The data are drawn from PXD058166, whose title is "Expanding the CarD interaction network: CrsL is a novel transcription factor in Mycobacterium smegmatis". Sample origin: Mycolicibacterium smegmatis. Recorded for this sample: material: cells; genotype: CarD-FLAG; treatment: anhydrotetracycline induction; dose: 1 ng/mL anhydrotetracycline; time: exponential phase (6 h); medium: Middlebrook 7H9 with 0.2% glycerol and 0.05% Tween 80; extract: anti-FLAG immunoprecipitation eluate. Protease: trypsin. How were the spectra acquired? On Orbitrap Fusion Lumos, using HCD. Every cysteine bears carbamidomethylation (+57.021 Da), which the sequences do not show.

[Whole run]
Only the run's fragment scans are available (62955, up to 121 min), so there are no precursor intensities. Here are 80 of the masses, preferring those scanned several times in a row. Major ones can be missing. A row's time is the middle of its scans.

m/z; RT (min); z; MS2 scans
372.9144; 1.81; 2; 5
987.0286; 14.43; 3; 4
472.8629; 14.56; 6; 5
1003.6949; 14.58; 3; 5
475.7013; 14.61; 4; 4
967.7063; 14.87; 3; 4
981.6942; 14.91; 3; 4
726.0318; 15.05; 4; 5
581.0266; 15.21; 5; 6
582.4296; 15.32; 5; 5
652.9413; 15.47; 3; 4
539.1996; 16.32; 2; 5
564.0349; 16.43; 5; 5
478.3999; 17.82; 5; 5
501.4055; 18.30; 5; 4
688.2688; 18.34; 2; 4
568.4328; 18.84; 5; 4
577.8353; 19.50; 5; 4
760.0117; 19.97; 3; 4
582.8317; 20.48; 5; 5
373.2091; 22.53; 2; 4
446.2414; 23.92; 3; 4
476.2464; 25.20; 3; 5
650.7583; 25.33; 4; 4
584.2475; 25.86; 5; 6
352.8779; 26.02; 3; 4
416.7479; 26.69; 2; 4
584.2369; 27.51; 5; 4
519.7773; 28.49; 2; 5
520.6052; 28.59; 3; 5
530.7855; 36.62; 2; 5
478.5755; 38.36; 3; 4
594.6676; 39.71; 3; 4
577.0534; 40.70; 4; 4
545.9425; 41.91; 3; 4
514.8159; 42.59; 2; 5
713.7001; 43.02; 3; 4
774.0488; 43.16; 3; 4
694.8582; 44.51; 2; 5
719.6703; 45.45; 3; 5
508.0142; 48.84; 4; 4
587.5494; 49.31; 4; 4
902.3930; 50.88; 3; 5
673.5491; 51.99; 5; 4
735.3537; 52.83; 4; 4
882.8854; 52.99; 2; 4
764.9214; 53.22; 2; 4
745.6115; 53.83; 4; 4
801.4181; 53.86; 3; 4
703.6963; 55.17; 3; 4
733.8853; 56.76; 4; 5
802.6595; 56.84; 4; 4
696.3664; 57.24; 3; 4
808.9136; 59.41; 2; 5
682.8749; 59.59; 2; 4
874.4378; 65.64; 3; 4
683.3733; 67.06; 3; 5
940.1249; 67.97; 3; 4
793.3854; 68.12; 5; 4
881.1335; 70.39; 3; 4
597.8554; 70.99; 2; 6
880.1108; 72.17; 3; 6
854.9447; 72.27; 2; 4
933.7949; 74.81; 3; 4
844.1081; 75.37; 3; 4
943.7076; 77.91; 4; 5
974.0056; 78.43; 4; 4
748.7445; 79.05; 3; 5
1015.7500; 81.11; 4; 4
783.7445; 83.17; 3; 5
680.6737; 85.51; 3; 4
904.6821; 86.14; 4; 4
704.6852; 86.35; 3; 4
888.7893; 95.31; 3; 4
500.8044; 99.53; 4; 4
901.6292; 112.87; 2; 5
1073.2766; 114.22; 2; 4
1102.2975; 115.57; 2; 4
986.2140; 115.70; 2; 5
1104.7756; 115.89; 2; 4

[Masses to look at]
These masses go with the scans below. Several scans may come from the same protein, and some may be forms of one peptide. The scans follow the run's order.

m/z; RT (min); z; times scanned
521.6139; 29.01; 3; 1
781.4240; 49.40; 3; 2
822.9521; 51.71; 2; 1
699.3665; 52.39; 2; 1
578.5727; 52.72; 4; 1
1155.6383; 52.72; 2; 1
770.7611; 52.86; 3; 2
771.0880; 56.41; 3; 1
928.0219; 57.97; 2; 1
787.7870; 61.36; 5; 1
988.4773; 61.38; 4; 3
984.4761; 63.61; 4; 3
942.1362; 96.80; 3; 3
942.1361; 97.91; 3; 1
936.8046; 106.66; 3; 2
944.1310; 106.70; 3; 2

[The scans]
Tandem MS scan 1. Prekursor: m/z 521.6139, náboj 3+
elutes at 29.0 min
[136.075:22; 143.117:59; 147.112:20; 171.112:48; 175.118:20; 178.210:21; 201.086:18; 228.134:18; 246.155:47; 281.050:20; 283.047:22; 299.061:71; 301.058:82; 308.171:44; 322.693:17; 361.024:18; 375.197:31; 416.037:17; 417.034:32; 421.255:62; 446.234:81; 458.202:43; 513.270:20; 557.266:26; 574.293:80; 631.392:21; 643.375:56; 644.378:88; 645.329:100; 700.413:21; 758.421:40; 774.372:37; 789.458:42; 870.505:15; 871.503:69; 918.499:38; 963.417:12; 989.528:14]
Ions assigned: 175.118 -> y1 +R, 246.155 -> y2 +A, 375.197 -> y3 +E, 446.234 -> y4 +A, 574.293 -> y5 +Q, 645.329 -> y6 +A, 774.372 -> y7 +E, 171.112 -> b2 +AV, 308.171 -> b3 +H, 421.255 -> b4 +L, 631.392 -> b6 +PL, 789.458 -> b8 +SA, 918.499 -> b9 +E, 557.266 -> y5-NH3, 700.413 -> b7-H2O, 143.117 -> a2, 201.086 -> internal-AE
Top candidate: AVHLPLSAEAQAEAR
Confidence: almost certain
Protein: DNA-directed RNA polymerase subunit beta' (rpoC, A0QS66)

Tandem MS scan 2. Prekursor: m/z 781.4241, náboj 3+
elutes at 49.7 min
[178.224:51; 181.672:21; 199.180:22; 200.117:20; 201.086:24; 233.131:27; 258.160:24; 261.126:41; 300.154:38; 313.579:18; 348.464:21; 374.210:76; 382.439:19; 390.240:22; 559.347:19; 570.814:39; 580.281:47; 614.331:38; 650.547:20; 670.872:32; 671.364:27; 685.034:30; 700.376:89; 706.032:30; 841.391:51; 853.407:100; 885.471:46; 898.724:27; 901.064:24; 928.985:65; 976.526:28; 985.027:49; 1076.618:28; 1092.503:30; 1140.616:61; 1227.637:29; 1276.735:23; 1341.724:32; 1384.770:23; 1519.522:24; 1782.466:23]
Ions assigned: 700.376 -> y6, 1140.616 -> y11, 570.814 -> y11²⁺, 1227.637 -> y12 +S, 614.331 -> y12²⁺, 670.872 -> y13²⁺ +L, 985.027 -> y19²⁺, 706.032 -> y20³⁺ +M[+15.9949], 374.210 -> b3 +ILM[+15.9949], 1076.618 -> y11-CH4SO, 1276.735 -> y13-CH4SO, 976.526 -> y19-NH3²⁺, 199.180 -> a2
Top candidate: ILM[+15.9949]LSSNNILSPASGKPLAM[+15.9949]PR
Confidence: about even
Protein: DNA-directed RNA polymerase subunit beta' (rpoC, A0QS66), if the peptide is right

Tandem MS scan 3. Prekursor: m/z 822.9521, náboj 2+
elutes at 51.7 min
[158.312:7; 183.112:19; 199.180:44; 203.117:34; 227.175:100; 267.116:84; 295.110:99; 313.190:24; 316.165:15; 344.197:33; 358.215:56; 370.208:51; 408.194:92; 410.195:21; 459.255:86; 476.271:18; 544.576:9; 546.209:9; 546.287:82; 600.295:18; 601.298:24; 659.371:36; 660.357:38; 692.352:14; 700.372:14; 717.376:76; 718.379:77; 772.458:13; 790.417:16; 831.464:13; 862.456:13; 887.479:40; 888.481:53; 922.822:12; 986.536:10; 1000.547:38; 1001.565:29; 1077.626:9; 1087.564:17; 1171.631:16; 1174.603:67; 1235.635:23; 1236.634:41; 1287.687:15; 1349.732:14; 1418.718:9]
Ions assigned: 459.255 -> y5, 546.287 -> y6 +S, 659.371 -> y7 +L, 772.458 -> y8 +I, 1000.547 -> y10 +NN, 1087.564 -> y11 +S, 1174.603 -> y12 +S, 1287.687 -> y13 +L, 1418.718 -> y14 +M, 227.175 -> b2 +IL, 358.215 -> b3 +M, 986.536 -> b9, 199.180 -> a2
Top candidate: ILMLSSNNILSPASGK
Confidence: almost certain
Protein: DNA-directed RNA polymerase subunit beta' (rpoC, A0QS66)

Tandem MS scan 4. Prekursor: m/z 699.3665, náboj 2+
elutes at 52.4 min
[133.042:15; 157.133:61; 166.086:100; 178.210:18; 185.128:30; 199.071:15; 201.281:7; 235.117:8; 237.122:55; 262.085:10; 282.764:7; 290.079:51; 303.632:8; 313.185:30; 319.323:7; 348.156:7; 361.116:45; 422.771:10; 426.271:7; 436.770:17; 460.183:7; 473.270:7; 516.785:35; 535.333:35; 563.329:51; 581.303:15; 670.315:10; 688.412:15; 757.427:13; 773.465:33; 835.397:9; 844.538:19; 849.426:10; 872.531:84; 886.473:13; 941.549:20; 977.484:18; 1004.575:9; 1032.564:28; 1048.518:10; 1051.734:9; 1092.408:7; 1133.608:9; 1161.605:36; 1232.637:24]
Ions assigned: 166.086 -> y1 +F, 237.122 -> y2 +A, 835.397 -> y7, 185.128 -> b2 +AI, 313.185 -> b3 +Q, 426.271 -> b4 +L, 563.329 -> b5 +H, 773.465 -> b7 +PL, 872.531 -> b8 +V, 436.770 -> b8²⁺, 1032.564 -> b9 +C, 516.785 -> b9²⁺, 1161.605 -> b10 +E, 581.303 -> b10²⁺, 1232.637 -> b11 +A, 348.156 -> y3-H2O, 157.133 -> a2, 535.333 -> a5, 844.538 -> a8, 1133.608 -> a10, 235.117 -> internal-HP, 262.085 -> internal-CE-CO, 290.079 -> internal-CE, 361.116 -> internal-CEA, 460.183 -> internal-VCEA, 133.042 -> Imm-C(cam)
Top candidate: AIQLHPLVCEAF
Confidence: almost certain
Protein: DNA-directed RNA polymerase subunit beta' (rpoC, A0QS66)

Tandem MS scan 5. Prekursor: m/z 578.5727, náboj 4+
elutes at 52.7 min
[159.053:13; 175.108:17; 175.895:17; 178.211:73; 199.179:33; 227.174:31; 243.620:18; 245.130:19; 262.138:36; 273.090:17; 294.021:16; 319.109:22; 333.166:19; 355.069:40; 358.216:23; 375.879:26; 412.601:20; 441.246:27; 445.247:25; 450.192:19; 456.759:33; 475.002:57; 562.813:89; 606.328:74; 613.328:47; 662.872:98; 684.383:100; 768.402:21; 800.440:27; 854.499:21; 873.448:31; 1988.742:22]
Ions assigned: 684.383 -> y6, 562.813 -> y11²⁺, 606.328 -> y12²⁺ +S, 662.872 -> y13²⁺ +L, 227.174 -> b2 +IL, 358.216 -> b3 +M, 873.448 -> b8, 199.179 -> a2, 245.130 -> internal-LM, 441.246 -> internal-PASGK, 445.247 -> internal-LMLS
Top candidate: ILMLSSNNILSPASGKPLAMPR via the M+1 peak
Confidence: highly likely
Protein: DNA-directed RNA polymerase subunit beta' (rpoC, A0QS66)

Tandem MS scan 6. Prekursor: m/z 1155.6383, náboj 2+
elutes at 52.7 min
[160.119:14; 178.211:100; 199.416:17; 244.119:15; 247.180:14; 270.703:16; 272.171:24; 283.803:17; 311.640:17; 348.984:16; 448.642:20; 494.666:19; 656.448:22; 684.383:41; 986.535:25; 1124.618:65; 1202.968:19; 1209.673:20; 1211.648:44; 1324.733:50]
Relative to scan 3, the neutral mass is about 665.37 Da heavier. Shared peaks include scan 3's b9. Shifted by that mass: scan 3's y5 to 1124.618 (y11 here), y6 to 1211.648 (y12 here), y7 to 1324.733 (y13 here).
Ions assigned: 272.171 -> y2 +PR, 684.383 -> y6, 1124.618 -> y11, 1211.648 -> y12 +S, 1324.733 -> y13 +L, 986.535 -> b9
Top candidate: ILMLSSNNILSPASGKPLAMPR
Confidence: about even
Protein: DNA-directed RNA polymerase subunit beta' (rpoC, A0QS66), if the peptide is right

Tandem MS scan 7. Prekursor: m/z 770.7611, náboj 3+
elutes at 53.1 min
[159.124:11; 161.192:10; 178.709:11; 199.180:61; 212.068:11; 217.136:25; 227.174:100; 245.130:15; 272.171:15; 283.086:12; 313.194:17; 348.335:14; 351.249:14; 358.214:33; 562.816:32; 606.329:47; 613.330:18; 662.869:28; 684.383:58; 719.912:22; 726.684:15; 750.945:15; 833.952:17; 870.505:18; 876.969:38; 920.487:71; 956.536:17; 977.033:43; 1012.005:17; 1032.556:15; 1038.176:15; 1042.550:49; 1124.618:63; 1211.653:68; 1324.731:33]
Relative to scan 3, this peptide measures about 665.37 Da heavier. The peaks in common include scan 3's b2 and b3. Shifted by that mass: scan 3's y5 to 1124.618 (y11 here), y6 to 1211.653 (y12 here), y7 to 1324.731 (y13 here).
Ions assigned: 272.171 -> y2 +PR, 684.383 -> y6, 956.536 -> y9 +SGK, 1124.618 -> y11 +PA, 562.816 -> y11²⁺, 1211.653 -> y12 +S, 606.329 -> y12²⁺, 1324.731 -> y13 +L, 662.869 -> y13²⁺, 876.969 -> y17²⁺, 920.487 -> y18²⁺ +S, 977.033 -> y19²⁺ +L, 1042.550 -> y20²⁺ +M, 227.174 -> b2 +IL, 358.214 -> b3 +M, 199.180 -> a2, 217.136 -> internal-LM-CO, 245.130 -> internal-LM
Top candidate: ILMLSSNNILSPASGKPLAMPR
Confidence: highly likely
Protein: DNA-directed RNA polymerase subunit beta' (rpoC, A0QS66)

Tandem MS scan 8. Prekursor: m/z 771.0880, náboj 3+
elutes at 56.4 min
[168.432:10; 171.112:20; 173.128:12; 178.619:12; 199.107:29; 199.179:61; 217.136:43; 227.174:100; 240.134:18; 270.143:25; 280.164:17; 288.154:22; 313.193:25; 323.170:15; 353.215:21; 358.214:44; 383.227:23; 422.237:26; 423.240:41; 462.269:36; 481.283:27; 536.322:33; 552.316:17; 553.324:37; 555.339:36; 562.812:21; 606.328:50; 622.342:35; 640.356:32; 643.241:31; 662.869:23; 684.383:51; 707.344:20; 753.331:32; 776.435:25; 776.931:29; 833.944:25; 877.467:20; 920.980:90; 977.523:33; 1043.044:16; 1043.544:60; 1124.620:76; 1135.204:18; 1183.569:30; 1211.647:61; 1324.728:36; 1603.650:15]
Relative to scan 7, this peptide measures about 0.98 Da heavier. The peaks in common include that scan's b3, y6, y11, y11²⁺, y12, y12²⁺, y13 and y13²⁺. Moved by the same mass, divided by the ion's charge: that scan's y17²⁺ to 877.467, y18²⁺ to 920.980, y19²⁺ to 977.523, y20²⁺ to 1043.044.
Ions assigned: 684.383 -> y6, 1124.620 -> y11, 562.812 -> y11²⁺, 1211.647 -> y12 +S, 606.328 -> y12²⁺, 1324.728 -> y13 +L, 662.869 -> y13²⁺, 776.435 -> y15²⁺ +NI, 833.944 -> y16²⁺ +N[+0.9840], 877.467 -> y17²⁺ +S, 920.980 -> y18²⁺ +S, 977.523 -> y19²⁺ +L, 1043.044 -> y20²⁺ +M, 227.174 -> b2 +IL, 358.214 -> b3 +M, 199.179 -> a2, 270.143 -> internal-LSS-H2O, 288.154 -> internal-LSS, 776.931 -> y15²⁺ isotope
Top candidate: ILMLSSN[+0.9840]NILSPASGKPLAMPR
Confidence: more likely than not
Other contenders: ILMLSSNN[+0.9840]ILSPASGKPLAMPR, less likely
Protein: DNA-directed RNA polymerase subunit beta' (rpoC, A0QS66)

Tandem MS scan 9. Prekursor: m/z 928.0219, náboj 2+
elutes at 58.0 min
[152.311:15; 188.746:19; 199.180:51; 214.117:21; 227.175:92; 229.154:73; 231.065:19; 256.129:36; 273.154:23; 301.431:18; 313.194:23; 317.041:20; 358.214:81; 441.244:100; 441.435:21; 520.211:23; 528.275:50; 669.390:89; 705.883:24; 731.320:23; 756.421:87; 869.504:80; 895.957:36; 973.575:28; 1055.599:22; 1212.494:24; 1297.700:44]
Compared with scan 3, the neutral mass is about 210.14 Da heavier. Recurring here: that scan's b2 and b3. Moved by the same mass: that scan's y5 to 669.390 (y7 here), y6 to 756.421 (y8 here), y7 to 869.504 (y9 here), y11 to 1297.700 (y13 here).
Ions assigned: 229.154 -> y2 +PL, 669.390 -> y7, 756.421 -> y8 +S, 869.504 -> y9 +L, 1297.700 -> y13, 227.175 -> b2 +IL, 358.214 -> b3 +M, 199.180 -> a2, 256.129 -> internal-SPA, 273.154 -> internal-SGK, 441.244 -> internal-PASGK
Top candidate: ILMLSSNNILSPASGKPL
Confidence: highly likely
Protein: DNA-directed RNA polymerase subunit beta' (rpoC, A0QS66)

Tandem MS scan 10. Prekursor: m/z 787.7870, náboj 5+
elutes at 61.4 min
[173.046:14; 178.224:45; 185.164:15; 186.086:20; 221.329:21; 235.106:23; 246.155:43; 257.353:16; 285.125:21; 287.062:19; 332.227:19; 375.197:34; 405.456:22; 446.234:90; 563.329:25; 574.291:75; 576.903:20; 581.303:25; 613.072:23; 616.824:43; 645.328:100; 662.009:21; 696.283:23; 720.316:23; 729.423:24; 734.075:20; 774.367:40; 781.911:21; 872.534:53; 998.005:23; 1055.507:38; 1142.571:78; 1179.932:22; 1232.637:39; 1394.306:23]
Against scan 1, this peptide measures about 2372.08 Da heavier. Shared peaks include that scan's y2, y3, y4, y5, y6 and y7.
Ions assigned: 246.155 -> y2 +AR, 375.197 -> y3 +E, 446.234 -> y4 +A, 574.291 -> y5 +Q, 645.328 -> y6 +A, 774.367 -> y7 +E, 1142.571 -> y11, 781.911 -> y15²⁺, 563.329 -> b5, 872.534 -> b8 +PLV, 581.303 -> b10²⁺ +CE, 1232.637 -> b11 +A, 616.824 -> b11²⁺, 186.086 -> internal-NA
Top candidate: AIQLHPLVCEAFNADFDGDQMAVHLPLSAEAQAEAR
Confidence: highly likely
Protein: DNA-directed RNA polymerase subunit beta' (rpoC, A0QS66)

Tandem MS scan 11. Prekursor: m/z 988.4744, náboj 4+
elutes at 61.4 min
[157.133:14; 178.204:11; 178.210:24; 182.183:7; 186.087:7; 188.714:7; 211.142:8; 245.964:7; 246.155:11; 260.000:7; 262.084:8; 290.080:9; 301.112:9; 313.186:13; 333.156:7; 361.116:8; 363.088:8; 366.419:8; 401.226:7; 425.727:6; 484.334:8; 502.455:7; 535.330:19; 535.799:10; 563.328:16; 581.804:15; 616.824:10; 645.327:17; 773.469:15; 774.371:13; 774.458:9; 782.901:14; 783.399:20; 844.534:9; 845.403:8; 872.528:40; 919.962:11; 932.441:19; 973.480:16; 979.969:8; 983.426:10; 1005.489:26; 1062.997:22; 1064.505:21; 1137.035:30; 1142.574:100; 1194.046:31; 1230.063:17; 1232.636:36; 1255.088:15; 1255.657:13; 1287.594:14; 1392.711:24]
Relative to scan 10, the neutral mass is about 15.97 Da heavier. Recurring here: that scan's b5, b8, b11, b11²⁺, y2, y6, y7 and y11.
Ions assigned: 246.155 -> y2 +AR, 645.327 -> y6, 774.371 -> y7 +E, 845.403 -> y8 +A, 932.441 -> y9 +S, 1142.574 -> y11 +PL, 1255.657 -> y12 +L, 1392.711 -> y13 +H, 1005.489 -> y19²⁺, 1062.997 -> y20²⁺ +D, 1194.046 -> y22²⁺ +DF, 313.186 -> b3 +AIQ, 563.328 -> b5 +LH, 773.469 -> b7 +PL, 872.528 -> b8 +V, 1232.636 -> b11 +CEA, 616.824 -> b11²⁺, 782.901 -> b14²⁺ +FNA, 973.480 -> y19-CH4SO²⁺, 157.133 -> a2, 535.330 -> a5, 844.534 -> a8, 186.087 -> internal-NA, 211.142 -> internal-PL, 262.084 -> internal-CE-CO, 290.080 -> internal-CE, 301.112 -> internal-NAD, 333.156 -> internal-AFN, 361.116 -> internal-CEA, 783.399 -> b14²⁺ isotope
Top candidate: AIQLHPLVCEAFNADFDGDQM[+15.9949]AVHLPLSAEAQAEAR
Confidence: highly likely
Protein: DNA-directed RNA polymerase subunit beta' (rpoC, A0QS66)

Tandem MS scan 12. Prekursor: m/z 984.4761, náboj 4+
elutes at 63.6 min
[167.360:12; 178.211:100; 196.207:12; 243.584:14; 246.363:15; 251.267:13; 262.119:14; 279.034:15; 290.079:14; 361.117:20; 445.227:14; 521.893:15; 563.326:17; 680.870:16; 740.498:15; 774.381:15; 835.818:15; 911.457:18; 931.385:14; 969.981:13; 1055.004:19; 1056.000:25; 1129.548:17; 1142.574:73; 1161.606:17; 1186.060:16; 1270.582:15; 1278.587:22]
The same neutral mass as scan 10, in a different charge state, but 2 min later. Recurring here: that scan's b5, y7 and y11.
Ions assigned: 774.381 -> y7, 1142.574 -> y11, 911.457 -> y17²⁺, 1055.004 -> y20²⁺ +DGD, 1186.060 -> y22²⁺ +DF, 1278.587 -> y24²⁺ +NA, 563.326 -> b5, 1161.606 -> b10, 361.117 -> internal-CEA
Top candidate: AIQLHPLVCEAFNADFDGDQMAVHLPLSAEAQAEAR
Confidence: about even
Protein: DNA-directed RNA polymerase subunit beta' (rpoC, A0QS66), if the peptide is right

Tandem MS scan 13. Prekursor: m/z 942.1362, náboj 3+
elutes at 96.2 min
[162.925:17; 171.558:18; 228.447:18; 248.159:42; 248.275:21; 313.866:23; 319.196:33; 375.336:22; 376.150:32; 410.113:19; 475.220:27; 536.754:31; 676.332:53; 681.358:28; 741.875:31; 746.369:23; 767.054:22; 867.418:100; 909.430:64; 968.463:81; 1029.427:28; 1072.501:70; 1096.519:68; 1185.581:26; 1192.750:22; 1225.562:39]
Ions assigned: 248.159 -> y2 +TK, 319.196 -> y3 +A, 681.358 -> y6 +YQA, 867.418 -> y8 +GE, 968.463 -> y9 +T, 1096.519 -> y11 +GA, 1225.562 -> y12 +E, 376.150 -> b3 +LDM[+15.9949], 475.220 -> b4 +V, 746.369 -> b7 +TGL, 909.430 -> b8 +Y, 1072.501 -> b9 +Y, 1185.581 -> b10 +L
Top candidate: LDM[+15.9949]VTGLYYLTTLVEGATGEYQAATK
Confidence: almost certain
Protein: DNA-directed RNA polymerase subunit beta' (rpoC, A0QS66)

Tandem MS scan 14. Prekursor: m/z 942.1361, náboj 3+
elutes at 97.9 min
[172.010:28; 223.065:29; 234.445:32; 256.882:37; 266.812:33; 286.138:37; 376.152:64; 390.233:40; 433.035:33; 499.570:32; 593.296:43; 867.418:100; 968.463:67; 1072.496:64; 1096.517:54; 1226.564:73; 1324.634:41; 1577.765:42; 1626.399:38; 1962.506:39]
The same precursor as scan 13, but 2 min later. Shared peaks include scan 13's b3, b9, y8, y9 and y11.
Ions assigned: 390.233 -> y4, 867.418 -> y8, 968.463 -> y9 +T, 1096.517 -> y11 +GA, 1324.634 -> y13 +VE, 376.152 -> b3 +LDM[+15.9949], 1072.496 -> b9, 286.138 -> internal-VEG
Top candidate: LDM[+15.9949]VTGLYYLTTLVEGATGEYQAATK
Confidence: highly likely
Protein: DNA-directed RNA polymerase subunit beta' (rpoC, A0QS66)

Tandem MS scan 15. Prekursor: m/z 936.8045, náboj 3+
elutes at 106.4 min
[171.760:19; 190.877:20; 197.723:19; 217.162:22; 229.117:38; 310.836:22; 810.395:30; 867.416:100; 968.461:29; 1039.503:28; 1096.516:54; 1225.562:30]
Compared with scan 14, this peptide measures about 15.99 Da lighter. The peaks in common include scan 14's y8, y9 and y11.
Ions assigned: 810.395 -> y7, 867.416 -> y8 +G, 968.461 -> y9 +T, 1039.503 -> y10 +A, 1096.516 -> y11 +G, 1225.562 -> y12 +E, 229.117 -> b2 +LD
Top candidate: LDMVTGLYYLTTLVEGATGEYQAATK
Confidence: highly likely
Protein: DNA-directed RNA polymerase subunit beta' (rpoC, A0QS66)

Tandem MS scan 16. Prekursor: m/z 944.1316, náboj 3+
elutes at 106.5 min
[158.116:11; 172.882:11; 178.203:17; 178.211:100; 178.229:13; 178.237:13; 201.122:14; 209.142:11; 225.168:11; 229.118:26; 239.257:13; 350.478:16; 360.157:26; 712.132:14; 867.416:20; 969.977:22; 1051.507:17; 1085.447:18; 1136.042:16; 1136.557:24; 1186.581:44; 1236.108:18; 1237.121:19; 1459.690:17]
Ions assigned: 867.416 -> y8, 1459.690 -> y14, 1136.042 -> y21²⁺, 1186.581 -> y22²⁺ +T, 1236.108 -> y23²⁺ +V, 229.118 -> b2 +LD, 360.157 -> b3 +M, 201.122 -> a2
Top candidate: LDMVTGLYYLTTLVEGATGEYQAATK, carrying a sodium ion in place of a proton (+21.982 Da) at an undetermined site
Confidence: about even
Protein: DNA-directed RNA polymerase subunit beta' (rpoC, A0QS66), if the peptide is right

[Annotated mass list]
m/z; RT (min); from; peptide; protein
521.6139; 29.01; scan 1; AVHLPLSAEAQAEAR; rpoC
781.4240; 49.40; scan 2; ILM[+15.9949]LSSNNILSPASGKPLAM[+15.9949]PR (uncertain); rpoC, if the peptide is right
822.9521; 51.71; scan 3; ILMLSSNNILSPASGK; rpoC
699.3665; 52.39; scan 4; AIQLHPLVCEAF; rpoC
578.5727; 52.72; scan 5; ILMLSSNNILSPASGKPLAMPR via the M+1 peak; rpoC
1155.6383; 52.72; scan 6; ILMLSSNNILSPASGKPLAMPR (uncertain); rpoC, if the peptide is right
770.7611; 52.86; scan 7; ILMLSSNNILSPASGKPLAMPR; rpoC
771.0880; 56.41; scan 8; ILMLSSN[+0.9840]NILSPASGKPLAMPR (site uncertain); rpoC
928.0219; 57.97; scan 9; ILMLSSNNILSPASGKPL; rpoC
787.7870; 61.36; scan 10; AIQLHPLVCEAFNADFDGDQMAVHLPLSAEAQAEAR; rpoC
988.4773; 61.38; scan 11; AIQLHPLVCEAFNADFDGDQM[+15.9949]AVHLPLSAEAQAEAR; rpoC
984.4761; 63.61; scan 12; AIQLHPLVCEAFNADFDGDQMAVHLPLSAEAQAEAR (uncertain); rpoC, if the peptide is right
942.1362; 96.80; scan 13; LDM[+15.9949]VTGLYYLTTLVEGATGEYQAATK; rpoC
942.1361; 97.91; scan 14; LDM[+15.9949]VTGLYYLTTLVEGATGEYQAATK; rpoC
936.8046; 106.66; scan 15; LDMVTGLYYLTTLVEGATGEYQAATK; rpoC
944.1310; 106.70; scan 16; LDMVTGLYYLTTLVEGATGEYQAATK, carrying a sodium ion in place of a proton (+21.982 Da) at an undetermined site (only a guess); rpoC, if the peptide is right

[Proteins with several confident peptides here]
- Scans 1, 3, 4, 5, 7, 8, 9, 10, 11, 13, 14 and 15: 7 peptides of DNA-directed RNA polymerase subunit beta' (rpoC, A0QS66). These scans cover residues 521-604 of its 1317 residues. Scans 2, 6, 12 and 16 may belong here too.